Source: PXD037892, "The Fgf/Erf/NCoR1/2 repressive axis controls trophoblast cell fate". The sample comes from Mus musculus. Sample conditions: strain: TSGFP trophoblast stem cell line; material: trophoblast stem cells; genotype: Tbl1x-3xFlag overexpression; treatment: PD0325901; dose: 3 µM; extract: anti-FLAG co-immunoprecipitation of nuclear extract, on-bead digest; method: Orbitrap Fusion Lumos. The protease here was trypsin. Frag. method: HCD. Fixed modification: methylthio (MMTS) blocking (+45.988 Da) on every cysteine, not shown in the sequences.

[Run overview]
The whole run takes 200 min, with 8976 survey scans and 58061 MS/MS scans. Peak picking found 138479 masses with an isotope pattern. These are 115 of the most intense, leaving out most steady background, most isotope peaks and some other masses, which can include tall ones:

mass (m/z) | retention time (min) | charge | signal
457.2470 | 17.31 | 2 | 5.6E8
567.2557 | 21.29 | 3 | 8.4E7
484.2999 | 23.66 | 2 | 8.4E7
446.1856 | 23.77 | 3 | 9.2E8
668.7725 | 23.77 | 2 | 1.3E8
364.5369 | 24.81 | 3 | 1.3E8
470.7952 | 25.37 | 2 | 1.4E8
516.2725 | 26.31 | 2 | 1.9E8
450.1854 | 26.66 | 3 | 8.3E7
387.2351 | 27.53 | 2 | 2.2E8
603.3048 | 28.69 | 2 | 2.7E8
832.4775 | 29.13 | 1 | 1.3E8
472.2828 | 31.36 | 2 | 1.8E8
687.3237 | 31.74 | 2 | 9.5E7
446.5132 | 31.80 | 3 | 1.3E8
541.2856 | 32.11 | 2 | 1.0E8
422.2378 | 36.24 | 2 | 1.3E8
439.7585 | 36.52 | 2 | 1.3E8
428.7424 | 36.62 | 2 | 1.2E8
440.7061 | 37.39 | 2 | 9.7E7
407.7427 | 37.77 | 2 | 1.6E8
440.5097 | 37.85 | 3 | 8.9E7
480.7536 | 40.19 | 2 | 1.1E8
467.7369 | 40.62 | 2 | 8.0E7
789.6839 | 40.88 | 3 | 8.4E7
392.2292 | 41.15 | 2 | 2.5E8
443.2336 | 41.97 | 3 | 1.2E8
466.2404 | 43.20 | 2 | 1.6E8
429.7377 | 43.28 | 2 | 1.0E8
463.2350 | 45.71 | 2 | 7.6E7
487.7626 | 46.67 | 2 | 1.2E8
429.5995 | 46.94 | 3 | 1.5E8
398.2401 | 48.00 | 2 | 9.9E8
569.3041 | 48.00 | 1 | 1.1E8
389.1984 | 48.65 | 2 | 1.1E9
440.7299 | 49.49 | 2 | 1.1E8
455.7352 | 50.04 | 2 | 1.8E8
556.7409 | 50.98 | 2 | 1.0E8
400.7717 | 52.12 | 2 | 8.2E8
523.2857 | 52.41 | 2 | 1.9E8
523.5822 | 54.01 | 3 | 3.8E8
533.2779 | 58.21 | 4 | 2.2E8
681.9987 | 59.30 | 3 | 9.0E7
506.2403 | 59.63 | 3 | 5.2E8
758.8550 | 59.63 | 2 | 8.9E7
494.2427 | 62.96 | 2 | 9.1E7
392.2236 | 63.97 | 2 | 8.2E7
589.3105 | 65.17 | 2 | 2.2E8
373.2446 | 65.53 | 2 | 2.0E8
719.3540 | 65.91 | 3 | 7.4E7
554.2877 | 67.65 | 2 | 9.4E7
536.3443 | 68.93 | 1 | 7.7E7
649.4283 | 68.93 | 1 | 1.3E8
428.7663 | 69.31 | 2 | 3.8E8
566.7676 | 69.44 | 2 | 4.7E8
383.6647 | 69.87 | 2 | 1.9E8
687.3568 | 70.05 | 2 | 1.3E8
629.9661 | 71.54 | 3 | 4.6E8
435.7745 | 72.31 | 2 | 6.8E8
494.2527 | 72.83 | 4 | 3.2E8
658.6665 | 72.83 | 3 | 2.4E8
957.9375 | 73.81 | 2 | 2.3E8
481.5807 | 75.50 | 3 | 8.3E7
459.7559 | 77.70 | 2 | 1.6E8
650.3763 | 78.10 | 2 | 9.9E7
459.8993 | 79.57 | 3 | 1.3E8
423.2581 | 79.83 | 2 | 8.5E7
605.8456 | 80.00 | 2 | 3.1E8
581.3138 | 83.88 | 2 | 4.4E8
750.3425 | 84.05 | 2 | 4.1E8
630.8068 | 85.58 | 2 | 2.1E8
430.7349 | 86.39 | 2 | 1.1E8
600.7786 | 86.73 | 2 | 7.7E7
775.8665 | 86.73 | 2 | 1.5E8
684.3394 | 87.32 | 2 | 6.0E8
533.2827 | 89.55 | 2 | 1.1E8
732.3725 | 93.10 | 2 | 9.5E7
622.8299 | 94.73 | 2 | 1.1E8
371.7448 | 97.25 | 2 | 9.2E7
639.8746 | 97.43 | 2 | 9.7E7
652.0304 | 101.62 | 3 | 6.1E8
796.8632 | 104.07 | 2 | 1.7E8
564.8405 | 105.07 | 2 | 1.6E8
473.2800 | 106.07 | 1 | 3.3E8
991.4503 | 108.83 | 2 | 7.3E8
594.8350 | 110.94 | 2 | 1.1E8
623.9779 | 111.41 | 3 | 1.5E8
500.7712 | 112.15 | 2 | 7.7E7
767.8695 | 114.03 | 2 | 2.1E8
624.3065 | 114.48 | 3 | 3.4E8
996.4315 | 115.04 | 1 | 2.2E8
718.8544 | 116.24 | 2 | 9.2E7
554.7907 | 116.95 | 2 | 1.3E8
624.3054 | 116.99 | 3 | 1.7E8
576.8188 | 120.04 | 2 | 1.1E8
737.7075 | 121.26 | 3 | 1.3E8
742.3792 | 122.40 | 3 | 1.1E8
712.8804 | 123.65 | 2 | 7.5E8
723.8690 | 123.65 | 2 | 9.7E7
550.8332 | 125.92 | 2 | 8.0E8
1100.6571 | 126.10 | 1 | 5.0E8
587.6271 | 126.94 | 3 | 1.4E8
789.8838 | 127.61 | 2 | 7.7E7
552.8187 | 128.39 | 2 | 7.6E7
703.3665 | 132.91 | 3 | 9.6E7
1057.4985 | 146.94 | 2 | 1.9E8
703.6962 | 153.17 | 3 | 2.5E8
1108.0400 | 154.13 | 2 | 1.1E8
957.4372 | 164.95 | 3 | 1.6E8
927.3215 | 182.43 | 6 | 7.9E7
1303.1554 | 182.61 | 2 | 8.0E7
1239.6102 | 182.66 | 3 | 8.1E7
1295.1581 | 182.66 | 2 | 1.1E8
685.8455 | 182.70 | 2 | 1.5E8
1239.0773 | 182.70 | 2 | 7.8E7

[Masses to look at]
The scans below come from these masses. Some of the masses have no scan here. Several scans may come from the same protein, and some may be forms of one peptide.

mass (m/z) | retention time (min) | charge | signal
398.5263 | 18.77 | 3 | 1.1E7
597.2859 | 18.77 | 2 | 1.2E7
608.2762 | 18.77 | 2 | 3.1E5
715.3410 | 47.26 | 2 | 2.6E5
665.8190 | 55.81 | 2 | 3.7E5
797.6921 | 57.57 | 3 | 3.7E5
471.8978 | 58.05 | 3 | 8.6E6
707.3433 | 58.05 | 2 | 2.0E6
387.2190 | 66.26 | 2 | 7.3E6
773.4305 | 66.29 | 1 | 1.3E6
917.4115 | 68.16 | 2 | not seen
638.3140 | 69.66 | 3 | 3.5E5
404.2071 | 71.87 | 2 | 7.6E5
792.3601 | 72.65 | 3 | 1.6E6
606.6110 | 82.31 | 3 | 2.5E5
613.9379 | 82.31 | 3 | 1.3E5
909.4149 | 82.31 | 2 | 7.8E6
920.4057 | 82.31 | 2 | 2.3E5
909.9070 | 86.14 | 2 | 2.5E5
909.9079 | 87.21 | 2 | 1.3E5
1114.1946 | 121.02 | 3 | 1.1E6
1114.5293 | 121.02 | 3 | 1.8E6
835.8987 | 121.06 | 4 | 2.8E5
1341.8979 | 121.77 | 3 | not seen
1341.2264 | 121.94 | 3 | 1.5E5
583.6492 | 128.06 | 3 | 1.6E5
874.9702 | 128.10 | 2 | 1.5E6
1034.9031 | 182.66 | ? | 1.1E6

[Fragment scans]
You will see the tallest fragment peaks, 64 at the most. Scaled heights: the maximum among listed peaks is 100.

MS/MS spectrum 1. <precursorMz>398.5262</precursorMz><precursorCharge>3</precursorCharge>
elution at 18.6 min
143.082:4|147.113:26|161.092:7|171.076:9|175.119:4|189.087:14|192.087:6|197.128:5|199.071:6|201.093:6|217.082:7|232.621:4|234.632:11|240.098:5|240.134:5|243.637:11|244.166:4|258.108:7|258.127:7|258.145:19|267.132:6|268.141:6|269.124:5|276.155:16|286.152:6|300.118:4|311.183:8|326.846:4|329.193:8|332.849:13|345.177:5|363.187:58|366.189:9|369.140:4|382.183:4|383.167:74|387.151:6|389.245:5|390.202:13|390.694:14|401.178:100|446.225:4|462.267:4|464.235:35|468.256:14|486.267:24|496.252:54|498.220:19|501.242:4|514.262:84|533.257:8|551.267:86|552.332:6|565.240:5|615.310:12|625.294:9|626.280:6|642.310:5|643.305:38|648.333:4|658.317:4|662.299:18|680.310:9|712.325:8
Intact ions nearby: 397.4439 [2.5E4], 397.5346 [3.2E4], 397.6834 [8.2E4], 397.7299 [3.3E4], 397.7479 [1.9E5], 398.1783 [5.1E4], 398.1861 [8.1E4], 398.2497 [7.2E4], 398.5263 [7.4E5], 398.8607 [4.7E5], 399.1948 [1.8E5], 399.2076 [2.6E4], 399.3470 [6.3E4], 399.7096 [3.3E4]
What it could be:
1) ERDLESTSEK (0.99)
Source protein: Nuclear receptor corepressor 1 (Ncor1, Q60974)
Fragment matches: 147.113 -> y1, 161.092 -> ST-CO internal, 171.076 -> ST-H2O internal, 189.087 -> ST internal, 192.087 -> b3-H2O^2, 199.071 -> ES-H2O internal, 201.093 -> b3^2, 217.082 -> ES internal, 232.621 -> y4^2, 258.145 -> y2-H2O, 267.132 -> y5-H2O^2, 268.141 -> b2-H2O, 269.124 -> b2-NH3, 276.155 -> y2, 286.152 -> b2, 345.177 -> y3-H2O, 363.187 -> y3, 383.167 -> b3-H2O, 401.178 -> b3, 446.225 -> y4-H2O, 464.235 -> y4, 486.267 -> a4, 496.252 -> b4-H2O, 514.262 -> b4, 533.257 -> y5-H2O, 551.267 -> y5, 615.310 -> a5, 625.294 -> b5-H2O, 626.280 -> b5-NH3, 643.305 -> b5, 662.299 -> y6-H2O, 680.310 -> y6, 712.325 -> b6-H2O

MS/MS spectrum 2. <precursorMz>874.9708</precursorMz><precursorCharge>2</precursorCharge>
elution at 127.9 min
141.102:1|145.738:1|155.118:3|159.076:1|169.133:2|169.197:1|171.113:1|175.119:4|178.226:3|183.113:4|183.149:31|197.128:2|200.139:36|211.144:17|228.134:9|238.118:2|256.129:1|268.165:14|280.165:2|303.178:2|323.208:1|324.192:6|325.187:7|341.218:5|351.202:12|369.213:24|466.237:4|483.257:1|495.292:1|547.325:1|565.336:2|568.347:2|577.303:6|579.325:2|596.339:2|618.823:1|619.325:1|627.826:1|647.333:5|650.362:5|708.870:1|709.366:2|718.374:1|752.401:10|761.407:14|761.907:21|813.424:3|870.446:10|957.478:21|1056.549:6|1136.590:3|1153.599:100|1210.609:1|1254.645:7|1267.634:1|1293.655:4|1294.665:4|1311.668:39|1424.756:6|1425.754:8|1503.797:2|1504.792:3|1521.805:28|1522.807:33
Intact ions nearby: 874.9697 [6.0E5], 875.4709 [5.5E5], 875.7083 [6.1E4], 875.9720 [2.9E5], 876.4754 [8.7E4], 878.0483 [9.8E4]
What it could be:
1) NIPIGTPVSGYALYQR (0.99)
Source protein: Nuclear receptor corepressor 1 (Ncor1, Q60974)
Fragment matches: 159.076 -> GT internal, 169.133 -> PV-CO internal, 171.113 -> IG internal, 175.119 -> y1, 183.149 -> IP-CO internal, 197.128 -> PV internal, 200.139 -> a2, 211.144 -> IP internal, 228.134 -> b2, 238.118 -> GTP-H2O internal, 256.129 -> GTP internal, 268.165 -> PIG internal, 303.178 -> y2, 325.187 -> b3, 369.213 -> PIGT internal, 466.237 -> y3, 495.292 -> b5, 565.336 -> PIGTPV internal, 568.347 -> a6, 577.303 -> y10^2, 579.325 -> y4, 596.339 -> b6, 618.823 -> y11-H2O^2, 619.325 -> y11-H2O^2 iso1, 627.826 -> y11^2, 647.333 -> y12-H2O^2, 650.362 -> y5, 752.401 -> y14-H2O^2, 761.407 -> y14^2, 761.907 -> y14^2 iso1, 813.424 -> y6, 870.446 -> y7, 957.478 -> y8, 1056.549 -> y9, 1153.599 -> y10, 1254.645 -> y11, 1293.655 -> y12-H2O, 1294.665 -> y12-H2O iso1, 1311.668 -> y12, 1424.756 -> y13, 1425.754 -> y13 iso1, 1503.797 -> y14-H2O, 1504.792 -> y14-NH3, 1521.805 -> y14, 1522.807 -> y14 iso1

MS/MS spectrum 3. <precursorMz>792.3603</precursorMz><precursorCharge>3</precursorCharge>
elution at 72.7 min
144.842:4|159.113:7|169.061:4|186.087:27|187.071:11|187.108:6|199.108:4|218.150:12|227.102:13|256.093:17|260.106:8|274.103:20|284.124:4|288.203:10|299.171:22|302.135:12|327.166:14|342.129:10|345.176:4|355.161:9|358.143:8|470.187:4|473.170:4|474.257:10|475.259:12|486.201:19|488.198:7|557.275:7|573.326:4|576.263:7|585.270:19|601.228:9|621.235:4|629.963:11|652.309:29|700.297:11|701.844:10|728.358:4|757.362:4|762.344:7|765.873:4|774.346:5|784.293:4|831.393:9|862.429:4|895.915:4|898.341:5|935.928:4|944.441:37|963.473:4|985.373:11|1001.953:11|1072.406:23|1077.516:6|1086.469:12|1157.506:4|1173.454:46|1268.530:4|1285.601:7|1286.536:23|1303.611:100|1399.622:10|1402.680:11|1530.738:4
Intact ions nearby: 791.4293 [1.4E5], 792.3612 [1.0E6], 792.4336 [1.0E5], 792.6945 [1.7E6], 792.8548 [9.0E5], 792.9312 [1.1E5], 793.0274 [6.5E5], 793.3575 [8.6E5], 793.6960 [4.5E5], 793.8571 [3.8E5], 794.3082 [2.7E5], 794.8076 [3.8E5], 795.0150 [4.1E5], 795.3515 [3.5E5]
What it could be:
1) ADSVDPEMQVPENTASKGEGDAK (0.99)
Source protein: Nuclear receptor corepressor 1 (Ncor1, Q60974)
Fragment matches: 159.113 -> SV-CO internal, 169.061 -> b2-H2O, 187.071 -> b2, 187.108 -> SV internal, 199.108 -> PE-CO internal, 218.150 -> y2, 227.102 -> PE internal, 256.093 -> b3-H2O, 260.106 -> MQ internal, 274.103 -> b3, 284.124 -> DSV-H2O internal, 302.135 -> DSV internal, 342.129 -> DPE internal, 355.161 -> b4-H2O, 358.143 -> PEM internal, 470.187 -> b5-H2O, 473.170 -> DPEM internal, 486.201 -> PEMQ internal, 488.198 -> b5, 576.263 -> y6, 585.270 -> PEMQV internal, 652.309 -> y13^2, 701.844 -> y14^2, 757.362 -> y15-NH3^2, 765.873 -> y15^2, 831.393 -> y16^2, 862.429 -> y9, 895.915 -> y17^2, 935.928 -> y18-NH3^2, 944.441 -> y18^2, 963.473 -> y10, 1001.953 -> y19^2, 1077.516 -> y11, 1285.601 -> y13-H2O, 1303.611 -> y13, 1402.680 -> y14, 1530.738 -> y15

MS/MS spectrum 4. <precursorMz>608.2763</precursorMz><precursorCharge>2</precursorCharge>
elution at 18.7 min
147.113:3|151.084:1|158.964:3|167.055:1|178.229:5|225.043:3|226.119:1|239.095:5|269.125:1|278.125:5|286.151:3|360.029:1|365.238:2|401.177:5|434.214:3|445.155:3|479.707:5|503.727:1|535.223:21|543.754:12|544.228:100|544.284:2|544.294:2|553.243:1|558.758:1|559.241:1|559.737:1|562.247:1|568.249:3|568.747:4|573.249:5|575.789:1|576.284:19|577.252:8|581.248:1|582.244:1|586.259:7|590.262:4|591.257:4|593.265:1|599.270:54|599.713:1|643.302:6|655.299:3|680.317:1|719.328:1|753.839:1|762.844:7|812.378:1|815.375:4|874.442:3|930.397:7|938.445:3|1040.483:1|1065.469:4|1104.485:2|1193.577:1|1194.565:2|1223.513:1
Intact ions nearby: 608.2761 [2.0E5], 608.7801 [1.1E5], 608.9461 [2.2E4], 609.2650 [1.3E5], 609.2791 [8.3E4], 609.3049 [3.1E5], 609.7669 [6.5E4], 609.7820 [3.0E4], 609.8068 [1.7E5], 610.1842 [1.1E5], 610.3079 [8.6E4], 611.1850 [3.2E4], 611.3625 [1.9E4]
Relative to scan 1, this peptide measures about 21.98 Da heavier. Shared peaks include scan 1's b2, b3, b5 and y1. Shifted by that mass: scan 1's y5 to 573.249.
What it could be:
1) ERDLESTSEK with a sodium ion in place of a proton (+21.982 Da) (unlocalised) (0.90)
Source protein: Nuclear receptor corepressor 1 (Ncor1, Q60974)
Fragment matches: 147.113 -> y1, 269.125 -> b2-NH3, 278.125 -> y5-H2O^2, 286.151 -> b2, 401.177 -> b3, 535.223 -> b9^2, 543.754 -> y9^2, 573.249 -> y5, 599.270 -> p-H2O^2, 643.302 -> b5, 815.375 -> y7, 930.397 -> y8

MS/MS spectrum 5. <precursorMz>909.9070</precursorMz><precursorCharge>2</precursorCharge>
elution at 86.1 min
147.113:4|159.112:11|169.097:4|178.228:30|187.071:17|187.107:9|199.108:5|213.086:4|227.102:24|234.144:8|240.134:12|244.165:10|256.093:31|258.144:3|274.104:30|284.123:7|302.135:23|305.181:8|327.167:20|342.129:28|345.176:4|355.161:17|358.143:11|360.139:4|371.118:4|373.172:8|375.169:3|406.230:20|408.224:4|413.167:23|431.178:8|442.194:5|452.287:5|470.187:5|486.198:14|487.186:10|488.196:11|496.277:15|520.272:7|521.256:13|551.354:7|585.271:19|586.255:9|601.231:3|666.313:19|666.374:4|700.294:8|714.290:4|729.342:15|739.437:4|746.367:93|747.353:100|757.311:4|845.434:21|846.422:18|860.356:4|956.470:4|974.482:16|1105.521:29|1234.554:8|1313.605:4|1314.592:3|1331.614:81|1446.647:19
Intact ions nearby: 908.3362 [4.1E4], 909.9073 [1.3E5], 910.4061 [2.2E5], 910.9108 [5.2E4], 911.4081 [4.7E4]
Against scan 3, the neutral mass is about 556.26 Da lighter. Shared peaks include that scan's b2, b3 and b5. Moved by the same mass, divided by the ion's charge: scan 3's y11 to 521.256 (y5 here), y13 to 747.353 (y7 here), y14 to 846.422 (y8 here), y15 to 974.482 (y9 here), y18^2 to 666.313 (y12^2 here).
What it could be:
1) ADSVDPEMQVPEN(+0.98)TASK (0.70)
2) ADSVDPEMQ(+0.98)VPENTASK (0.25)
Source protein: Nuclear receptor corepressor 1 (Ncor1, Q60974)
Fragment matches under the best match: 147.113 -> y1, 159.112 -> SV-CO internal, 169.097 -> SV-H2O internal, 187.071 -> b2, 187.107 -> SV internal, 199.108 -> PE-CO internal, 213.086 -> DP internal, 227.102 -> PE internal, 234.144 -> y2, 256.093 -> b3-H2O, 274.104 -> b3, 284.123 -> DSV-H2O internal, 302.135 -> DSV internal, 305.181 -> y3, 342.129 -> DPE internal, 345.176 -> a4, 355.161 -> b4-H2O, 358.143 -> PEM internal, 373.172 -> b4, 406.230 -> y4, 470.187 -> b5-H2O, 486.198 -> PEMQ internal, 488.196 -> b5, 521.256 -> y5, 585.271 -> PEMQV internal, 666.313 -> y12^2, 714.290 -> b7, 729.342 -> y7-H2O, 747.353 -> y7, 846.422 -> y8, 956.470 -> y9-H2O, 974.482 -> y9, 1105.521 -> y10, 1234.554 -> y11, 1313.605 -> y12-H2O, 1314.592 -> y12-NH3, 1331.614 -> y12, 1446.647 -> y13

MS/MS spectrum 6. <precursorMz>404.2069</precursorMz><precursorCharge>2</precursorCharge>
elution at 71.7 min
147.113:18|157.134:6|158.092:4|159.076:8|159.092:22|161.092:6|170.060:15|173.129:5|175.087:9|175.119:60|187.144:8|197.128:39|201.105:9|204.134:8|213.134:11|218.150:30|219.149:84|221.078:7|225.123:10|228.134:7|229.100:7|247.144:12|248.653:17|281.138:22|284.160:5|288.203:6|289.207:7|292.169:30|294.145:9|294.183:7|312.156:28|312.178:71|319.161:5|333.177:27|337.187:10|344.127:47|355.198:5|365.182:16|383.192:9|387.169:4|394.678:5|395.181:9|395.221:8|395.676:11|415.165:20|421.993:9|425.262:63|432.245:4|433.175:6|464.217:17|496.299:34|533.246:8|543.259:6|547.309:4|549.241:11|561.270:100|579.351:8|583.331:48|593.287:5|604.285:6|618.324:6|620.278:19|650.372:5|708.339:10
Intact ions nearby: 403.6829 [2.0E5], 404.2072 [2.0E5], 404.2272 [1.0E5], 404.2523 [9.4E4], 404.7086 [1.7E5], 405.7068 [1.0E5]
What it could be:
1) VFPMDAK (0.99)
Source protein: Nuclear receptor corepressor 1 (Ncor1, Q60974)
Fragment matches: 147.113 -> y1, 218.150 -> y2, 219.149 -> a2, 247.144 -> b2, 281.138 -> y5^2, 333.177 -> y3, 344.127 -> PMD internal, 415.165 -> PMDA internal, 464.217 -> y4, 543.259 -> y5-H2O, 561.270 -> y5, 708.339 -> y6

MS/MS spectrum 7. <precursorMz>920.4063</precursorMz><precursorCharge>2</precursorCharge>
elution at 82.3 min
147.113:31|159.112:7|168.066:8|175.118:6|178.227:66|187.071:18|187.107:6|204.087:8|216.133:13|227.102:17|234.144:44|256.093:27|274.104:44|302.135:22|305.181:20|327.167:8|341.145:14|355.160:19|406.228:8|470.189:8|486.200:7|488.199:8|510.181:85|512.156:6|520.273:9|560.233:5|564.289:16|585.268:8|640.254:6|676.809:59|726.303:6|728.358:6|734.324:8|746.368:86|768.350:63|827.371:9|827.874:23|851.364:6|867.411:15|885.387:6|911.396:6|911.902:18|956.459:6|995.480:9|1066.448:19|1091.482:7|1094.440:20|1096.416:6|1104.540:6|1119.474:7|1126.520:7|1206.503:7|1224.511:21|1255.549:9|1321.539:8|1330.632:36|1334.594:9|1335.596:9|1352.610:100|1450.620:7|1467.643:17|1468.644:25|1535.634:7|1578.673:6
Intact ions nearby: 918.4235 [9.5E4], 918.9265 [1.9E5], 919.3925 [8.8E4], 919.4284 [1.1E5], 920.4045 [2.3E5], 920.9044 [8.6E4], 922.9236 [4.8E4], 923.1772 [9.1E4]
Against scan 3, the neutral mass is about 535.26 Da lighter. Shared peaks include scan 3's b2, b3 and b5. Moved by the same mass, divided by the ion's charge: scan 3's y13 to 768.350 (y7 here), y14 to 867.411 (y8 here), y15 to 995.480 (y9 here), y18^2 to 676.809 (y12^2 here), y19^2 to 734.324 (y13^2 here).
What it could be:
1) ADSVDPEMQVPENTASK + a sodium ion in place of a proton (+21.982 Da) (site open) (0.90)
Source protein: Nuclear receptor corepressor 1 (Ncor1, Q60974)
Fragment matches: 147.113 -> y1, 159.112 -> SV-CO internal, 187.071 -> b2, 187.107 -> SV internal, 216.133 -> y2-H2O, 227.102 -> PE internal, 234.144 -> y2, 256.093 -> b3-H2O, 274.104 -> b3, 302.135 -> DSV internal, 305.181 -> y3, 355.160 -> b4-H2O, 406.228 -> y4, 470.189 -> b5-H2O, 486.200 -> PEMQ internal, 488.199 -> b5, 520.273 -> y5, 585.268 -> PEMQV internal, 676.809 -> y12^2, 734.324 -> y13^2, 768.350 -> y7, 827.371 -> y15^2, 867.411 -> y8, 911.396 -> p-H2O^2, 911.902 -> p-NH3^2, 995.480 -> y9, 1126.520 -> y10, 1255.549 -> y11, 1334.594 -> y12-H2O, 1335.596 -> y12-NH3, 1352.610 -> y12, 1450.620 -> y13-NH3, 1467.643 -> y13, 1468.644 -> y13 iso1, 1535.634 -> b14

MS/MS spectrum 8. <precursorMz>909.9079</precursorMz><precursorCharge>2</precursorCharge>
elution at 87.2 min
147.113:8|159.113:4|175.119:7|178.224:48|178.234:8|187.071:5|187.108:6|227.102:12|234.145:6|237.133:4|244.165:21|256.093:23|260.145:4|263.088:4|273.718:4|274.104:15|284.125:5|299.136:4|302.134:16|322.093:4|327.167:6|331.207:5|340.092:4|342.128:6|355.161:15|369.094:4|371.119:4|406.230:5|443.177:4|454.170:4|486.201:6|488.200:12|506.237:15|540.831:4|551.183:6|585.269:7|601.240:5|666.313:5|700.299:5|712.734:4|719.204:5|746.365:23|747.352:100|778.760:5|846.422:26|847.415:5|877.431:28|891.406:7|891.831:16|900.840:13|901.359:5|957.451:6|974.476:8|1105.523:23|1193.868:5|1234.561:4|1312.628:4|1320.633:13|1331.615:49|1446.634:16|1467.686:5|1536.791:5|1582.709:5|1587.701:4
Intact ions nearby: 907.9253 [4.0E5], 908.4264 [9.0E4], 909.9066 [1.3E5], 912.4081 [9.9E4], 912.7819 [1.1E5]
Against scan 7, the neutral mass is about 21.00 Da lighter. Recurring here: that scan's b2, b3, b5, y1, y2 and y4. Shifted by that mass: that scan's y7 to 747.352, y8 to 846.422, y9 to 974.476, y10 to 1105.523, y11 to 1234.561.
What it could be:
1) ADSVDPEMQVPEN(+0.98)TASK (0.95)
Source protein: Nuclear receptor corepressor 1 (Ncor1, Q60974)
Fragment matches: 147.113 -> y1, 159.113 -> SV-CO internal, 187.071 -> b2, 187.108 -> SV internal, 227.102 -> PE internal, 234.145 -> y2, 256.093 -> b3-H2O, 274.104 -> b3, 284.125 -> DSV-H2O internal, 302.134 -> DSV internal, 342.128 -> DPE internal, 355.161 -> b4-H2O, 406.230 -> y4, 443.177 -> PEN(+0.98)T internal, 486.201 -> PEMQ internal, 488.200 -> b5, 585.269 -> PEMQV internal, 666.313 -> y12^2, 747.352 -> y7, 846.422 -> y8, 957.451 -> y9-NH3, 974.476 -> y9, 1105.523 -> y10, 1234.561 -> y11, 1331.615 -> y12, 1446.634 -> y13

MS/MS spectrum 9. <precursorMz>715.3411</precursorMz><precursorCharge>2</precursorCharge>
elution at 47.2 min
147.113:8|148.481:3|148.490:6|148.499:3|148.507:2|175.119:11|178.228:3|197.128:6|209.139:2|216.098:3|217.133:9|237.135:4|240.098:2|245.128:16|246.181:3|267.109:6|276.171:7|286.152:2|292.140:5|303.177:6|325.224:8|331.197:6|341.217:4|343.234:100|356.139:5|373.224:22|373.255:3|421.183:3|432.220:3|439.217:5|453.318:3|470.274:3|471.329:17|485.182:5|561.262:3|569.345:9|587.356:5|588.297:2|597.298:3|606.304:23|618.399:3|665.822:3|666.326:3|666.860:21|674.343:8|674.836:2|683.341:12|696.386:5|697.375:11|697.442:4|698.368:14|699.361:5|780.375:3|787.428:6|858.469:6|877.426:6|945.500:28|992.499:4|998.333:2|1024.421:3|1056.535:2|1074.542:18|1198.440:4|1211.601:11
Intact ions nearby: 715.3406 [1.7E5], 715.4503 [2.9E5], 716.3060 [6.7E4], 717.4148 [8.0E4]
What it could be:
1) AM(+15.99)HESALLEEQR (0.99)
Source protein: Nuclear receptor corepressor 1 (Ncor1, Q60974)
Fragment matches: 175.119 -> y1, 286.152 -> y2-NH3, 292.140 -> b3-CH4SO, 303.177 -> y2, 356.139 -> b3, 421.183 -> b4-CH4SO, 432.220 -> y3, 485.182 -> b4, 561.262 -> y4, 597.298 -> y10-H2O^2, 606.304 -> y10^2, 674.343 -> y5, 683.341 -> p-CH4SO^2, 787.428 -> y6, 858.469 -> y7, 945.500 -> y8, 1056.535 -> y9-H2O, 1074.542 -> y9, 1211.601 -> y10

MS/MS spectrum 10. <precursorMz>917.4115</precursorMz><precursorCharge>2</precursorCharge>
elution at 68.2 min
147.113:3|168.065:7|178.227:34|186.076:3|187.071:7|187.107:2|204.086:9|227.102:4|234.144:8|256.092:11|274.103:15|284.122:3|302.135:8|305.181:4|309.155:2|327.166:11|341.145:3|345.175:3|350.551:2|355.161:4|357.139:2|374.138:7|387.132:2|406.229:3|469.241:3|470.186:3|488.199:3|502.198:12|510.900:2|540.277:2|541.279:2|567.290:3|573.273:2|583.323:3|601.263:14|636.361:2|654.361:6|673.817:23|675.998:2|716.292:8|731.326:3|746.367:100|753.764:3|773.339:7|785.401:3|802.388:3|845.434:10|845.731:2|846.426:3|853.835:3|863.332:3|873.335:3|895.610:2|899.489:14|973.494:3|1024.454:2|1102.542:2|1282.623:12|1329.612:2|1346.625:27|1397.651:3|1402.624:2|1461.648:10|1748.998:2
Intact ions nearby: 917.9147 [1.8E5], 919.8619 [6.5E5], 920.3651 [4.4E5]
Against scan 7, the neutral mass is about 5.99 Da lighter. Recurring here: that scan's b2, b3, b5, y1, y2, y3 and y4. Shifted by that mass, divided by the ion's charge: scan 7's y12 to 1346.625, y12^2 to 673.817, y13 to 1461.648, y13^2 to 731.326.
What it could be:
1) ADSVDPEM(+15.99)QVPENTASK (0.99)
Source protein: Nuclear receptor corepressor 1 (Ncor1, Q60974)
Fragment matches: 147.113 -> y1, 187.071 -> b2, 187.107 -> SV internal, 227.102 -> PE internal, 234.144 -> y2, 256.092 -> b3-H2O, 274.103 -> b3, 284.122 -> DSV-H2O internal, 302.135 -> DSV internal, 305.181 -> y3, 341.145 -> PEN internal, 355.161 -> b4-H2O, 374.138 -> PEM(+15.99) internal, 406.229 -> y4, 470.186 -> b5-H2O, 488.199 -> b5, 502.198 -> PEM(+15.99)Q internal, 601.263 -> PEM(+15.99)QV internal, 673.817 -> y12^2, 731.326 -> y13^2, 746.367 -> y7, 845.434 -> y8, 973.494 -> y9, 1024.454 -> b10-CH4SO, 1282.623 -> y12-CH4SO, 1346.625 -> y12, 1397.651 -> y13-CH4SO, 1461.648 -> y13

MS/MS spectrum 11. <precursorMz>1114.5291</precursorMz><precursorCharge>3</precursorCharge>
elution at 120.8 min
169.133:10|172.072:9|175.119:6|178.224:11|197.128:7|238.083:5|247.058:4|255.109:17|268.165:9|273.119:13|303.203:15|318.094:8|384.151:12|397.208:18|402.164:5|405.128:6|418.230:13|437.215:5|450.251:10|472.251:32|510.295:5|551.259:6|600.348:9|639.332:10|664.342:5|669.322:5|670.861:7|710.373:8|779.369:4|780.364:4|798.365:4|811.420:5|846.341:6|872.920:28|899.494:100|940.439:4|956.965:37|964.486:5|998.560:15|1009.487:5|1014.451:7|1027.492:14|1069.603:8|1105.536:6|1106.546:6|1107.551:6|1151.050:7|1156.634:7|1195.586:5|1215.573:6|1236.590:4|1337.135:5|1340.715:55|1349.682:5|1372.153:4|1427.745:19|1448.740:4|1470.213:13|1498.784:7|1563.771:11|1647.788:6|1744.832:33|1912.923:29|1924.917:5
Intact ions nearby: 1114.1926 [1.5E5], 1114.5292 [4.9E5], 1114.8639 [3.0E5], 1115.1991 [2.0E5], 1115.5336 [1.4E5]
What it could be:
1) GNTEPVAELEATTDPAPCASPSSAVPTTKPAER with an M+1 precursor (0.99)
Source protein: Nuclear receptor corepressor 1 (Ncor1, Q60974)
Fragment matches: 169.133 -> PV-CO internal, 172.072 -> b2, 175.119 -> y1, 197.128 -> PV internal, 247.058 -> PC internal, 255.109 -> b3-H2O, 268.165 -> PVA internal, 273.119 -> b3, 318.094 -> APC internal, 384.151 -> b4-H2O, 397.208 -> EPVA internal, 402.164 -> b4, 405.128 -> PCAS internal, 450.251 -> y8^2, 472.251 -> y4, 510.295 -> PVAEL internal, 600.348 -> y5, 639.332 -> PVAELE internal, 669.322 -> b7, 670.861 -> y13^2, 798.365 -> b8, 872.920 -> y17^2, 899.494 -> y8, 956.965 -> y19^2, 998.560 -> y9, 1069.603 -> y10, 1151.050 -> y23^2, 1156.634 -> y11, 1215.573 -> y24^2, 1340.715 -> y13, 1372.153 -> y27^2, 1427.745 -> y14, 1470.213 -> y29^2, 1498.784 -> y15, 1647.788 -> y16, 1744.832 -> y17, 1912.923 -> y19

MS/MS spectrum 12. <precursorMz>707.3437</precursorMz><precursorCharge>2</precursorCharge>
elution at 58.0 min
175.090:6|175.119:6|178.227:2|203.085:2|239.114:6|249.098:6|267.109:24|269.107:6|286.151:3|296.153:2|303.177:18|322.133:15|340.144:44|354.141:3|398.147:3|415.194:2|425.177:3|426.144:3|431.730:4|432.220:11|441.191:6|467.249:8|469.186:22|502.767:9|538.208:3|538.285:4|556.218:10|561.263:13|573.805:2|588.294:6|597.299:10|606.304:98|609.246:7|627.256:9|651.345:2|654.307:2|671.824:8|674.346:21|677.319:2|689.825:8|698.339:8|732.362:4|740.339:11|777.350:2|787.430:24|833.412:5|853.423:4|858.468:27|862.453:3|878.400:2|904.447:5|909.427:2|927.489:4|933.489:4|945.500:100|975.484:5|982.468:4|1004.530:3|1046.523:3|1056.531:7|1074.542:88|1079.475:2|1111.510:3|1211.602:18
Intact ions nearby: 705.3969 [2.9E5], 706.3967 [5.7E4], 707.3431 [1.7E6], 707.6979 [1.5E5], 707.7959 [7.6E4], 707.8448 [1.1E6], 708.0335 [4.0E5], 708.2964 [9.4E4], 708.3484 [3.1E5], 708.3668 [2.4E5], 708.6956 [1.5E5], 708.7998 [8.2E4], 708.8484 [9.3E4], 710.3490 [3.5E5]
Compared with scan 9, this peptide measures about 15.99 Da lighter. The peaks in common include that scan's y4, y5, y6, y7, y8, y9, y10 and y10^2. Moved by the same mass: that scan's b3 to 340.144, b4 to 469.186.
What it could be:
1) AMHESALLEEQR (0.99)
Source protein: Nuclear receptor corepressor 1 (Ncor1, Q60974)
Fragment matches: 175.090 -> a2, 175.119 -> y1, 203.085 -> b2, 239.114 -> HE-CO internal, 249.098 -> HE-H2O internal, 267.109 -> HE internal, 269.107 -> MH internal, 286.151 -> y2-NH3, 303.177 -> y2, 322.133 -> b3-H2O, 340.144 -> b3, 354.141 -> HES internal, 398.147 -> MHE internal, 415.194 -> y3-NH3, 425.177 -> HESA internal, 432.220 -> y3, 441.191 -> a4, 469.186 -> b4, 538.208 -> b5-H2O, 556.218 -> b5, 561.263 -> y4, 597.299 -> y10-H2O^2, 606.304 -> y10^2, 609.246 -> b6-H2O, 627.256 -> b6, 671.824 -> y11^2, 674.346 -> y5, 698.339 -> p-H2O^2, 740.339 -> b7, 787.430 -> y6, 853.423 -> b8, 858.468 -> y7, 927.489 -> y8-H2O, 945.500 -> y8, 982.468 -> b9, 1056.531 -> y9-H2O, 1074.542 -> y9, 1111.510 -> b10, 1211.602 -> y10

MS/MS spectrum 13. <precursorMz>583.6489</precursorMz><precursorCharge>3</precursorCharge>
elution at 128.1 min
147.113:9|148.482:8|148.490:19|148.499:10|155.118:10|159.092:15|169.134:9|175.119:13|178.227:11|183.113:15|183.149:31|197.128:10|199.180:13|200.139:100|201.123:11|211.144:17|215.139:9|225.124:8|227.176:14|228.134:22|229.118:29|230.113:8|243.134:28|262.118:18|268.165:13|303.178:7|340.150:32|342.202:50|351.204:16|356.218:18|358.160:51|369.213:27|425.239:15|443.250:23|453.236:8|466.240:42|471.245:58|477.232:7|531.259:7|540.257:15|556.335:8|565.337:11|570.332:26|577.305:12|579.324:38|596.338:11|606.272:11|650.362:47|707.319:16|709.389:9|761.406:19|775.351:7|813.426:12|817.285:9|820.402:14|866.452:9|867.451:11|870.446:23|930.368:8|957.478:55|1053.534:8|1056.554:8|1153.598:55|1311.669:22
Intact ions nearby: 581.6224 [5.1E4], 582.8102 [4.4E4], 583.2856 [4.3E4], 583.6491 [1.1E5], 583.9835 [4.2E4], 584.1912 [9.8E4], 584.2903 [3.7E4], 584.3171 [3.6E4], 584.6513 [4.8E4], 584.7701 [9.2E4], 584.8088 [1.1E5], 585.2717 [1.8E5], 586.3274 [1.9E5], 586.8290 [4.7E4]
Same neutral mass as scan 2, at another charge and at about the same time. Recurring here: scan 2's y6, y7, y8, y9, y10, y10^2, y12 and y14^2.
What it could be:
1) NIPIGTPVSGYALYQR (0.99)
Source protein: Nuclear receptor corepressor 1 (Ncor1, Q60974)
Fragment matches: 175.119 -> y1, 200.139 -> a2, 228.134 -> b2, 268.165 -> PIG internal, 303.178 -> y2, 369.213 -> PIGT internal, 466.240 -> y3, 565.337 -> PIGTPV internal, 577.305 -> y10^2, 579.324 -> y4, 596.338 -> b6, 650.362 -> y5, 761.406 -> y14^2, 813.426 -> y6, 870.446 -> y7, 957.478 -> y8, 1056.554 -> y9, 1153.598 -> y10, 1311.669 -> y12

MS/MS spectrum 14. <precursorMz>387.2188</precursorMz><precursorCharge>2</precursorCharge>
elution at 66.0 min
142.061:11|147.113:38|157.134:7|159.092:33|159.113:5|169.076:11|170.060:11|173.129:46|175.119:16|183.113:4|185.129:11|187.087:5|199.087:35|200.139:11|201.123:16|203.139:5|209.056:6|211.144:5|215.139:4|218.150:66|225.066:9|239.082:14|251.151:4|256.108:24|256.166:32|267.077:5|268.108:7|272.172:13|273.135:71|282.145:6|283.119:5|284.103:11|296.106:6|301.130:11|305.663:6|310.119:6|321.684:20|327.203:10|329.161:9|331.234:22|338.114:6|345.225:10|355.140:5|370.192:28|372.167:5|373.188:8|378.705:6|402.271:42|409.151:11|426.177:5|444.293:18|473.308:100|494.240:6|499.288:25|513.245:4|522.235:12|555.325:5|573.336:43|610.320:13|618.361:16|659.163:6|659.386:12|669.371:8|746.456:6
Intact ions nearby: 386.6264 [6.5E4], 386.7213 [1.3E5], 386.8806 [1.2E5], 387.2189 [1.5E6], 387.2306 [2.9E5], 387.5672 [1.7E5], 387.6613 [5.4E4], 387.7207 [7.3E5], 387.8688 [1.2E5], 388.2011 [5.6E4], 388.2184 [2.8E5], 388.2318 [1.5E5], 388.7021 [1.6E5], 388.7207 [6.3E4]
What it could be:
1) NWAAIAK (0.99)
Source protein: Nuclear receptor corepressor 1 (Ncor1, Q60974)
Fragment matches: 147.113 -> y1, 157.134 -> AI-CO internal, 159.092 -> immonium W, 185.129 -> AI internal, 200.139 -> y2-H2O, 201.123 -> y2-NH3, 218.150 -> y2, 256.166 -> AAI internal, 273.135 -> a2, 283.119 -> b2-H2O, 284.103 -> b2-NH3, 301.130 -> b2, 321.684 -> y6-NH3^2, 327.203 -> AAIA internal, 329.161 -> WAA internal, 331.234 -> y3, 355.140 -> b3-NH3, 372.167 -> b3, 378.705 -> p-NH3^2, 402.271 -> y4, 426.177 -> b4-NH3, 473.308 -> y5, 659.386 -> y6

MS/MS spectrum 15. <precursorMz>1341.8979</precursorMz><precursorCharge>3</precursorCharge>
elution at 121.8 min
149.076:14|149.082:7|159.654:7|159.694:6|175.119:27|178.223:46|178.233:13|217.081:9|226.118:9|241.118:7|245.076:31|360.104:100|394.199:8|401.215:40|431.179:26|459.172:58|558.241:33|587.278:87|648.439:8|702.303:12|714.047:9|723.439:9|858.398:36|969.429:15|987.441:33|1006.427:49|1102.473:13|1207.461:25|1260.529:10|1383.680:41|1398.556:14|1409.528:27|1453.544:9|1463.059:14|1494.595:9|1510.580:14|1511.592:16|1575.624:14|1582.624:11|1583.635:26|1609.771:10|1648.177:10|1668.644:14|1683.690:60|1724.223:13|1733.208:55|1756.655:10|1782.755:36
What it could be:
1) DEDVVVAEQIERPEPQ(+0.98)SDDDSSATCSADEGVDGEPER with an M+1 precursor (0.90)
Source protein: Nuclear receptor corepressor 1 (Ncor1, Q60974)
Fragment matches: 175.119 -> y1, 217.081 -> a2, 245.076 -> b2, 360.104 -> b3, 401.215 -> y3, 431.179 -> a4, 459.172 -> b4, 558.241 -> b5, 587.278 -> y5, 702.303 -> y6, 858.398 -> y8, 969.429 -> y9-H2O, 987.441 -> y9, 1102.473 -> y10, 1207.461 -> y23^2, 1260.529 -> y12, 1383.680 -> b12, 1398.556 -> y26^2, 1409.528 -> y13, 1463.059 -> y27^2, 1510.580 -> y14, 1511.592 -> y14 iso1, 1583.635 -> y29^2, 1609.771 -> b14, 1648.177 -> y30^2, 1668.644 -> y16, 1683.690 -> y31^2, 1724.223 -> y32-H2O^2, 1733.208 -> y32^2, 1782.755 -> y33^2

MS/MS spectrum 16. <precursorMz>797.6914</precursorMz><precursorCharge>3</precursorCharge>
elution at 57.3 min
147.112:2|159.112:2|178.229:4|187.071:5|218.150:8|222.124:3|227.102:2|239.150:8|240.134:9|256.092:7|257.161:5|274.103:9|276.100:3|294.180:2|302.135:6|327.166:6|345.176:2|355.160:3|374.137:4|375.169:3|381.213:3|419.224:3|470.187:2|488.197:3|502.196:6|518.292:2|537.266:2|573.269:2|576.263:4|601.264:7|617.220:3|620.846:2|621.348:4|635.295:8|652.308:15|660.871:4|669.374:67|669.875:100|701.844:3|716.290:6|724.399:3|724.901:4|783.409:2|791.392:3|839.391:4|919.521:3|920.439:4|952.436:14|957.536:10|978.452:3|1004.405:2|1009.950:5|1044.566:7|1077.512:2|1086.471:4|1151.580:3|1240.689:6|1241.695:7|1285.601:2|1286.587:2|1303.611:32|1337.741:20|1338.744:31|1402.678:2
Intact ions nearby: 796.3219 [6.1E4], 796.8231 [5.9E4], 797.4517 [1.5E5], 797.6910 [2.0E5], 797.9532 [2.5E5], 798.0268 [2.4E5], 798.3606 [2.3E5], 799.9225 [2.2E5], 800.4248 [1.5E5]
Relative to scan 3, this peptide measures about 15.99 Da heavier. Recurring here: that scan's b5, y2, y6, y11, y13, y13^2, y14 and y14^2. Moved by the same mass, divided by the ion's charge: that scan's y16^2 to 839.391, y18^2 to 952.436, y19^2 to 1009.950.
What it could be:
1) ADSVDPEM(+15.99)QVPENTASKGEGDAK (0.99)
Source protein: Nuclear receptor corepressor 1 (Ncor1, Q60974)
Fragment matches: 147.112 -> y1, 187.071 -> b2, 218.150 -> y2, 256.092 -> b3-H2O, 274.103 -> b3, 302.135 -> DSV internal, 355.160 -> b4-H2O, 374.137 -> PEM(+15.99) internal, 375.169 -> M(+15.99)QV internal, 470.187 -> b5-H2O, 488.197 -> b5, 502.196 -> PEM(+15.99)Q internal, 576.263 -> y6, 601.264 -> PEM(+15.99)QV internal, 652.308 -> y13^2, 701.844 -> y14^2, 791.392 -> y8, 839.391 -> y16^2, 920.439 -> y18-CH4SO^2, 952.436 -> y18^2, 1009.950 -> y19^2, 1077.512 -> y11, 1285.601 -> y13-H2O, 1286.587 -> y13-NH3, 1303.611 -> y13, 1402.678 -> y14

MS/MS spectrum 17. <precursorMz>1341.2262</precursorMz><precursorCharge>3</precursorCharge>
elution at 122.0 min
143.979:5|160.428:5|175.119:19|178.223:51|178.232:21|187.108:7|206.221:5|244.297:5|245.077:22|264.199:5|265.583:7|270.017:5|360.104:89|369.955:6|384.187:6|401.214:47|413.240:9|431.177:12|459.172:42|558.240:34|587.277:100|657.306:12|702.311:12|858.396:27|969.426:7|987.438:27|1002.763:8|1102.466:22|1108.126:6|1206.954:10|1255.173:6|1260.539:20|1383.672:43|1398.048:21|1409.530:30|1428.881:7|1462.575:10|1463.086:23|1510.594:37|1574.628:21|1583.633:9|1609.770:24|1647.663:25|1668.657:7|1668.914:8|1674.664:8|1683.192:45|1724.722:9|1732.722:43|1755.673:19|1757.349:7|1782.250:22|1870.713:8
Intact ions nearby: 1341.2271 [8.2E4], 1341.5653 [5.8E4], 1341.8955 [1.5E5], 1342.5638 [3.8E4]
What it could be:
1) DEDVVVAEQIERPEPQSDDDSSATCSADEGVDGEPER (0.99)
Source protein: Nuclear receptor corepressor 1 (Ncor1, Q60974)
Fragment matches: 175.119 -> y1, 245.077 -> b2, 360.104 -> b3, 384.187 -> y3-NH3, 401.214 -> y3, 413.240 -> DVVV internal, 431.177 -> a4, 459.172 -> b4, 558.240 -> b5, 587.277 -> y5, 657.306 -> b6, 702.311 -> y6, 858.396 -> y8, 969.426 -> y9-H2O, 987.438 -> y9, 1102.466 -> y10, 1206.954 -> y23^2, 1260.539 -> y12, 1383.672 -> b12, 1398.048 -> y26^2, 1409.530 -> y13, 1462.575 -> y27^2, 1463.086 -> y27^2 iso1, 1510.594 -> y14, 1574.628 -> y29-NH3^2, 1609.770 -> b14, 1647.663 -> y30^2, 1668.657 -> y16, 1674.664 -> y31-NH3^2, 1683.192 -> y31^2, 1732.722 -> y32^2, 1755.673 -> y17, 1782.250 -> y33^2, 1870.713 -> y18

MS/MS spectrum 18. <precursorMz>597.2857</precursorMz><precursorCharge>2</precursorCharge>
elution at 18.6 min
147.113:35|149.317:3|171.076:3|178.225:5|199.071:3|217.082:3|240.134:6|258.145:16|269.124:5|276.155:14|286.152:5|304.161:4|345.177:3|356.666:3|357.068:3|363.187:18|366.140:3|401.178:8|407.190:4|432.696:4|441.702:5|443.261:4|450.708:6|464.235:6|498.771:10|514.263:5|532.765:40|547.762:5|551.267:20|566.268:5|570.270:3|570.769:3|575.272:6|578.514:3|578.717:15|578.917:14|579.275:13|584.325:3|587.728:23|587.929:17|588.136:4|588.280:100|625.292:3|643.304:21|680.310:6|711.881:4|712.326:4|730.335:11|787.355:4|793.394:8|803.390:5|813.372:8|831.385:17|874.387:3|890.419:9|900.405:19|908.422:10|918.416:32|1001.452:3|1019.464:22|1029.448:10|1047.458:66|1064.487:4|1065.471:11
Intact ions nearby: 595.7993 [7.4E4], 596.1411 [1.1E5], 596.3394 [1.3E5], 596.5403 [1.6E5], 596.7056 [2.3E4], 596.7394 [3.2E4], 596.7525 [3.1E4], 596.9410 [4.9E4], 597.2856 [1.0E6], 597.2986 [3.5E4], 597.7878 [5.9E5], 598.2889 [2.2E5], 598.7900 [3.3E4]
Same neutral mass as scan 1, in a different charge state and at about the same time. The peaks in common include that scan's b4, b5, y1, y2, y3, y4, y5 and y6.
What it could be:
1) ERDLESTSEK (0.99)
Source protein: Nuclear receptor corepressor 1 (Ncor1, Q60974)
Fragment matches: 147.113 -> y1, 199.071 -> ES-H2O internal, 217.082 -> ES internal, 258.145 -> y2-H2O, 269.124 -> b2-NH3, 276.155 -> y2, 286.152 -> b2, 345.177 -> y3-H2O, 356.666 -> b6-H2O^2, 363.187 -> y3, 401.178 -> b3, 407.190 -> b7-H2O^2, 450.708 -> b8-H2O^2, 464.235 -> y4, 514.263 -> b4, 532.765 -> y9^2, 551.267 -> y5, 588.280 -> p-H2O^2, 625.292 -> b5-H2O, 643.304 -> b5, 680.310 -> y6, 712.326 -> b6-H2O, 730.335 -> b6, 793.394 -> y7, 803.390 -> a7, 813.372 -> b7-H2O, 831.385 -> b7, 890.419 -> a8, 900.405 -> b8-H2O, 908.422 -> y8, 918.416 -> b8, 1019.464 -> a9, 1029.448 -> b9-H2O, 1047.458 -> b9

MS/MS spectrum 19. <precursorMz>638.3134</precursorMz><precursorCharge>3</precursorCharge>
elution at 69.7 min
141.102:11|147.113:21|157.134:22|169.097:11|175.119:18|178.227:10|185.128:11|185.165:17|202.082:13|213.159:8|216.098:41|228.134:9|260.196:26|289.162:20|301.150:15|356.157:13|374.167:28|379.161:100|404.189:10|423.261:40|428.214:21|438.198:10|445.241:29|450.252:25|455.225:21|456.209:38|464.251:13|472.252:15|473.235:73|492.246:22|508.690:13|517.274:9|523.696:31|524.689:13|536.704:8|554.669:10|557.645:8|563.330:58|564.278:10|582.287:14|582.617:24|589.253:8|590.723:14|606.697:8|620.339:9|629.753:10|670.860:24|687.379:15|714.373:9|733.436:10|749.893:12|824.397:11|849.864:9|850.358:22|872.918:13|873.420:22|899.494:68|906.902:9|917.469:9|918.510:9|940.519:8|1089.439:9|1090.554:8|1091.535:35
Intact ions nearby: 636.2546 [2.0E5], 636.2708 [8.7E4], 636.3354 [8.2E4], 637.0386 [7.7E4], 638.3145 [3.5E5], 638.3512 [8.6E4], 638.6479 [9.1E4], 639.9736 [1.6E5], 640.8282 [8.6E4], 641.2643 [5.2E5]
What it could be:
1) PAPCASPSSAVPTTKPAER (0.90)
Source protein: Nuclear receptor corepressor 1 (Ncor1, Q60974)
Fragment matches: 141.102 -> a2, 169.097 -> b2, 175.119 -> y1, 450.252 -> y8^2, 455.225 -> y4-NH3, 472.252 -> y4, 670.860 -> y13^2, 714.373 -> y14^2, 749.893 -> y15^2, 824.397 -> y16^2, 872.918 -> y17^2, 873.420 -> y17^2 iso1, 899.494 -> y8

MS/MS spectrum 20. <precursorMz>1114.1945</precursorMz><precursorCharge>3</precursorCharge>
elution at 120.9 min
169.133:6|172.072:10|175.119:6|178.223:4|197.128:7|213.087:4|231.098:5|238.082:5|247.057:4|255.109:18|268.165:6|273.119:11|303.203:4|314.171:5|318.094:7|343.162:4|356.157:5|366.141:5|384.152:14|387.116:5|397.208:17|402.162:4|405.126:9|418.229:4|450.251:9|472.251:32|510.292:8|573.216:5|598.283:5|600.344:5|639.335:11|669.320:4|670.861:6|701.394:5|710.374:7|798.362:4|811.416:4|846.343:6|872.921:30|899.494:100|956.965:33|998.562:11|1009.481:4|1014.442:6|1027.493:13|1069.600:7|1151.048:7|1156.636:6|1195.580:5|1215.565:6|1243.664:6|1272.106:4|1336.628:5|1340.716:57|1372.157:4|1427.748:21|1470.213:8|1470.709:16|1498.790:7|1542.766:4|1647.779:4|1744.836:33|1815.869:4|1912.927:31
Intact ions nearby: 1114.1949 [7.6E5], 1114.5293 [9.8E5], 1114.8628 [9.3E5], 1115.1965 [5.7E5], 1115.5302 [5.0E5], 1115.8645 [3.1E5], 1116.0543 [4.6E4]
Against scan 19, this peptide measures about 1427.64 Da heavier. Shared peaks include that scan's y1, y4, y8, y8^2, y13^2 and y17^2.
What it could be:
1) GNTEPVAELEATTDPAPCASPSSAVPTTKPAER (0.99)
Source protein: Nuclear receptor corepressor 1 (Ncor1, Q60974)
Fragment matches: 169.133 -> PV-CO internal, 172.072 -> b2, 175.119 -> y1, 197.128 -> PV internal, 213.087 -> DP internal, 231.098 -> TE internal, 247.057 -> PC internal, 255.109 -> b3-H2O, 268.165 -> PVA internal, 273.119 -> b3, 314.171 -> AEL internal, 318.094 -> APC internal, 343.162 -> ASPS internal, 384.152 -> b4-H2O, 397.208 -> EPVA internal, 402.162 -> b4, 405.126 -> PCAS internal, 450.251 -> y8^2, 472.251 -> y4, 510.292 -> PVAEL internal, 573.216 -> PAPCAS internal, 598.283 -> b6, 600.344 -> y5, 639.335 -> PVAELE internal, 669.320 -> b7, 670.861 -> y13^2, 701.394 -> y6, 798.362 -> b8, 872.921 -> y17^2, 899.494 -> y8, 956.965 -> y19^2, 998.562 -> y9, 1069.600 -> y10, 1151.048 -> y23^2, 1156.636 -> y11, 1215.565 -> y24^2, 1243.664 -> y12, 1272.106 -> y25^2, 1336.628 -> y26^2, 1340.716 -> y13, 1372.157 -> y27^2, 1427.748 -> y14, 1470.213 -> y29^2, 1470.709 -> y29^2 iso1, 1498.790 -> y15, 1647.779 -> y16, 1744.836 -> y17, 1815.869 -> y18, 1912.927 -> y19

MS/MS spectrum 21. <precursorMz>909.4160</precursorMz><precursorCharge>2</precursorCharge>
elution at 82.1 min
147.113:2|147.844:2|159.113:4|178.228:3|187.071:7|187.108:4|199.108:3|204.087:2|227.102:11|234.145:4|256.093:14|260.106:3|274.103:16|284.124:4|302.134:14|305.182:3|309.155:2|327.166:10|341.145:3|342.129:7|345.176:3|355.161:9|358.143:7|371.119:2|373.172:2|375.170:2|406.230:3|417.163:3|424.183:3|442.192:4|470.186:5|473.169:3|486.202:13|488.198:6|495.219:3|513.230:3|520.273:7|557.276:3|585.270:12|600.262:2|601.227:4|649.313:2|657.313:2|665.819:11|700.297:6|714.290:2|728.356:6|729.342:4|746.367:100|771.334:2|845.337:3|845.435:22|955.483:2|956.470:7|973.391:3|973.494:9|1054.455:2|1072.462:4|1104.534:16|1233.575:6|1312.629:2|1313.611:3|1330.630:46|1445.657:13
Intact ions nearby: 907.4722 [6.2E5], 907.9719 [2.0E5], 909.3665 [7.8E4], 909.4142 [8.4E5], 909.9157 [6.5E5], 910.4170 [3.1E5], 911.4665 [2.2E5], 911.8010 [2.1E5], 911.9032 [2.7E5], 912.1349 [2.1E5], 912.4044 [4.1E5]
Compared with scan 8, the neutral mass is about 0.98 Da lighter. Recurring here: scan 8's b2, b3, b5, y1, y2 and y4. Moved by the same mass: scan 8's y7 to 746.367, y8 to 845.435, y9 to 973.494, y10 to 1104.534, y11 to 1233.575.
What it could be:
1) ADSVDPEMQVPENTASK (0.99)
Source protein: Nuclear receptor corepressor 1 (Ncor1, Q60974)
Fragment matches: 147.113 -> y1, 159.113 -> SV-CO internal, 187.071 -> b2, 187.108 -> SV internal, 199.108 -> PE-CO internal, 227.102 -> PE internal, 234.145 -> y2, 256.093 -> b3-H2O, 260.106 -> MQ internal, 274.103 -> b3, 284.124 -> DSV-H2O internal, 302.134 -> DSV internal, 305.182 -> y3, 341.145 -> PEN internal, 342.129 -> DPE internal, 345.176 -> a4, 355.161 -> b4-H2O, 358.143 -> PEM internal, 373.172 -> b4, 406.230 -> y4, 417.163 -> DSVD internal, 442.192 -> PENT internal, 470.186 -> b5-H2O, 473.169 -> DPEM internal, 486.202 -> PEMQ internal, 488.198 -> b5, 513.230 -> PENTA internal, 520.273 -> y5, 585.270 -> PEMQV internal, 600.262 -> PENTAS internal, 649.313 -> y6, 665.819 -> y12^2, 714.290 -> b7, 728.356 -> y7-H2O, 729.342 -> y7-NH3, 746.367 -> y7, 845.337 -> b8, 845.435 -> y8, 955.483 -> y9-H2O, 956.470 -> y9-NH3, 973.391 -> b9, 973.494 -> y9, 1054.455 -> b10-H2O, 1072.462 -> b10, 1104.534 -> y10, 1233.575 -> y11, 1312.629 -> y12-H2O, 1313.611 -> y12-NH3, 1330.630 -> y12, 1445.657 -> y13

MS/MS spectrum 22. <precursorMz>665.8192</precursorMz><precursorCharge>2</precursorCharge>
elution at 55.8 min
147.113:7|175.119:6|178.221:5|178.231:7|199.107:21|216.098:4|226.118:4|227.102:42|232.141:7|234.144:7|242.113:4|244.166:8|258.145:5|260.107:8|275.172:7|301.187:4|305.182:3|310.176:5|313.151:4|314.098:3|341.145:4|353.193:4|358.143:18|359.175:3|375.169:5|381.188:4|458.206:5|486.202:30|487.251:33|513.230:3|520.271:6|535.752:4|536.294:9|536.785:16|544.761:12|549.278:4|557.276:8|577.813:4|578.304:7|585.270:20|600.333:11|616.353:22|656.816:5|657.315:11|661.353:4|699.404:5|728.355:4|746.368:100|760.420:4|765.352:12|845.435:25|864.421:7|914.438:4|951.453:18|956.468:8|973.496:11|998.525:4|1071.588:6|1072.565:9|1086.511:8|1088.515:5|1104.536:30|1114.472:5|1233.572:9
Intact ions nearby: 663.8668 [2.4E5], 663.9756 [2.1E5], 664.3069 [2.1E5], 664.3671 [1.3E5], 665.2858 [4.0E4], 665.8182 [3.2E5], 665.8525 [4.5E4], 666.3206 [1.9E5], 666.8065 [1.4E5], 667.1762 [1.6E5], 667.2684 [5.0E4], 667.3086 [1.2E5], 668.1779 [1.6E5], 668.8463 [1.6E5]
Against scan 21, the neutral mass is about 487.19 Da lighter. Shared peaks include scan 21's y2, y3, y5, y7, y8, y9, y10 and y11. Shifted by that mass: scan 21's b7 to 227.102 (b2 here), b8 to 358.143 (b3 here), b9 to 486.202 (b4 here), b10 to 585.270 (b5 here).
What it could be:
1) PEMQVPENTASK (0.99)
Source protein: Nuclear receptor corepressor 1 (Ncor1, Q60974)
Fragment matches: 147.113 -> y1, 199.107 -> a2, 216.098 -> NT internal, 227.102 -> b2, 234.144 -> y2, 260.107 -> MQ internal, 305.182 -> y3, 341.145 -> PEN internal, 358.143 -> b3, 359.175 -> MQV internal, 458.206 -> a4, 486.202 -> b4, 487.251 -> y9^2, 513.230 -> PENTA internal, 520.271 -> y5, 557.276 -> a5, 585.270 -> b5, 656.816 -> p-H2O^2, 728.355 -> y7-H2O, 746.368 -> y7, 845.435 -> y8, 956.468 -> y9-NH3, 973.496 -> y9, 1104.536 -> y10, 1233.572 -> y11

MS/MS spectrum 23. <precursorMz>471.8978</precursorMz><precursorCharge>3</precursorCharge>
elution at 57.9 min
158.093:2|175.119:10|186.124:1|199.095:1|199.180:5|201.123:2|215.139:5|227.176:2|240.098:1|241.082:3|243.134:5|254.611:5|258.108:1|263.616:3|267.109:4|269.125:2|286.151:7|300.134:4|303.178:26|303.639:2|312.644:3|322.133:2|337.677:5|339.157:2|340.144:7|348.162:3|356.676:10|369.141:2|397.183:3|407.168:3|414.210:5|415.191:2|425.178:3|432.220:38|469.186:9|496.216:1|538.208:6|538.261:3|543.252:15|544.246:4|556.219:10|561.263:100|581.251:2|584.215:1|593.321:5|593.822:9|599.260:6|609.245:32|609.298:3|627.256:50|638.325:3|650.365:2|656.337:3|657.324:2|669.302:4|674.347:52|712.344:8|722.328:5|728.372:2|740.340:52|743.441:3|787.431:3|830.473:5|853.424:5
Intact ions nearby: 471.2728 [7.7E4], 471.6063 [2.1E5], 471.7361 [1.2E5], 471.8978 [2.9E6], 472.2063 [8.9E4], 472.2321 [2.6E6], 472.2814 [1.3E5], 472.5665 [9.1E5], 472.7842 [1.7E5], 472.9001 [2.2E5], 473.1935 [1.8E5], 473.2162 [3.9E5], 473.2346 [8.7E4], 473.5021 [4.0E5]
The same neutral mass as scan 12, at another charge and at about the same time. The peaks in common include that scan's b7, b8, y1, y2, y3, y4, y5 and y6.
What it could be:
1) AMHESALLEEQR (0.99)
Source protein: Nuclear receptor corepressor 1 (Ncor1, Q60974)
Fragment matches: 158.093 -> y1-NH3, 175.119 -> y1, 199.180 -> LL-CO internal, 215.139 -> LE-CO internal, 227.176 -> LL internal, 240.098 -> EQ-H2O internal, 243.134 -> LE internal, 258.108 -> EQ internal, 267.109 -> HE internal, 286.151 -> y2-NH3, 303.178 -> y2, 322.133 -> b3-H2O, 337.677 -> y5^2, 340.144 -> b3, 414.210 -> y3-H2O, 415.191 -> y3-NH3, 425.178 -> HESA internal, 432.220 -> y3, 469.186 -> b4, 538.208 -> b5-H2O, 543.252 -> y4-H2O, 556.219 -> b5, 561.263 -> y4, 599.260 -> a6, 609.245 -> b6-H2O, 627.256 -> b6, 656.337 -> y5-H2O, 657.324 -> y5-NH3, 674.347 -> y5, 712.344 -> a7, 722.328 -> b7-H2O, 740.340 -> b7, 787.431 -> y6, 853.424 -> b8

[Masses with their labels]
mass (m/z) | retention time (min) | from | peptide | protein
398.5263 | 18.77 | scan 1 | ERDLESTSEK | Ncor1
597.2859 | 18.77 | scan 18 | ERDLESTSEK | Ncor1
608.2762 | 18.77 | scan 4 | ERDLESTSEK, carrying a sodium ion in place of a proton (+21.982 Da) at an undetermined site | Ncor1
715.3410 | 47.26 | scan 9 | AM(+15.99)HESALLEEQR | Ncor1
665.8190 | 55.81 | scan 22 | PEMQVPENTASK | Ncor1
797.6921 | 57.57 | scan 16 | ADSVDPEM(+15.99)QVPENTASKGEGDAK | Ncor1
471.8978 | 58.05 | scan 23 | AMHESALLEEQR | Ncor1
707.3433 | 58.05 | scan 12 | AMHESALLEEQR | Ncor1
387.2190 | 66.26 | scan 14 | NWAAIAK | Ncor1
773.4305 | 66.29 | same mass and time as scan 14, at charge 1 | NWAAIAK | Ncor1
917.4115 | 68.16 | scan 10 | ADSVDPEM(+15.99)QVPENTASK | Ncor1
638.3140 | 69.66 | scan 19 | PAPCASPSSAVPTTKPAER | Ncor1
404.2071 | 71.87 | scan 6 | VFPMDAK | Ncor1
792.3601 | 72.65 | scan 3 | ADSVDPEMQVPENTASKGEGDAK | Ncor1
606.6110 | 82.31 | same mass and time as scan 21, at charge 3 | ADSVDPEMQVPENTASK | Ncor1
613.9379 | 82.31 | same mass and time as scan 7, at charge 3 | ADSVDPEMQVPENTASK with a sodium ion in place of a proton (+21.982 Da) (unlocalised) | Ncor1
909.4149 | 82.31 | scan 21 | ADSVDPEMQVPENTASK | Ncor1
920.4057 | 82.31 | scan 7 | ADSVDPEMQVPENTASK with a sodium ion in place of a proton (+21.982 Da); the site is not settled | Ncor1
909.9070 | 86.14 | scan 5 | ADSVDPEMQVPEN(+0.98)TASK (site uncertain) | Ncor1
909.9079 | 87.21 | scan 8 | ADSVDPEMQVPEN(+0.98)TASK | Ncor1
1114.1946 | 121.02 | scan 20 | GNTEPVAELEATTDPAPCASPSSAVPTTKPAER | Ncor1
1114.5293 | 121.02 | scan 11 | GNTEPVAELEATTDPAPCASPSSAVPTTKPAER with an M+1 precursor | Ncor1
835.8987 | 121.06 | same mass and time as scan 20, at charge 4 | GNTEPVAELEATTDPAPCASPSSAVPTTKPAER | Ncor1
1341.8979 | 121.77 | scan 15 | DEDVVVAEQIERPEPQ(+0.98)SDDDSSATCSADEGVDGEPER with an M+1 precursor | Ncor1
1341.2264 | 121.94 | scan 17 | DEDVVVAEQIERPEPQSDDDSSATCSADEGVDGEPER | Ncor1
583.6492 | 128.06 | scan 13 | NIPIGTPVSGYALYQR | Ncor1
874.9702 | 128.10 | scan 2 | NIPIGTPVSGYALYQR | Ncor1
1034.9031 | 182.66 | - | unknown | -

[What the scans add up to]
- Scans 1, 2, 3, 4, 5, 6, 7, 8, 9, 10, 11, 12, 13, 14, 15, 16, 17, 18, 19, 20, 21, 22 and 23: 11 peptides of Nuclear receptor corepressor 1 (Ncor1, Q60974). These scans cover residues 645-651, 760-792, 834-866, 871-907, 910-916, 959-974 and 978-989 of its 2453 residues.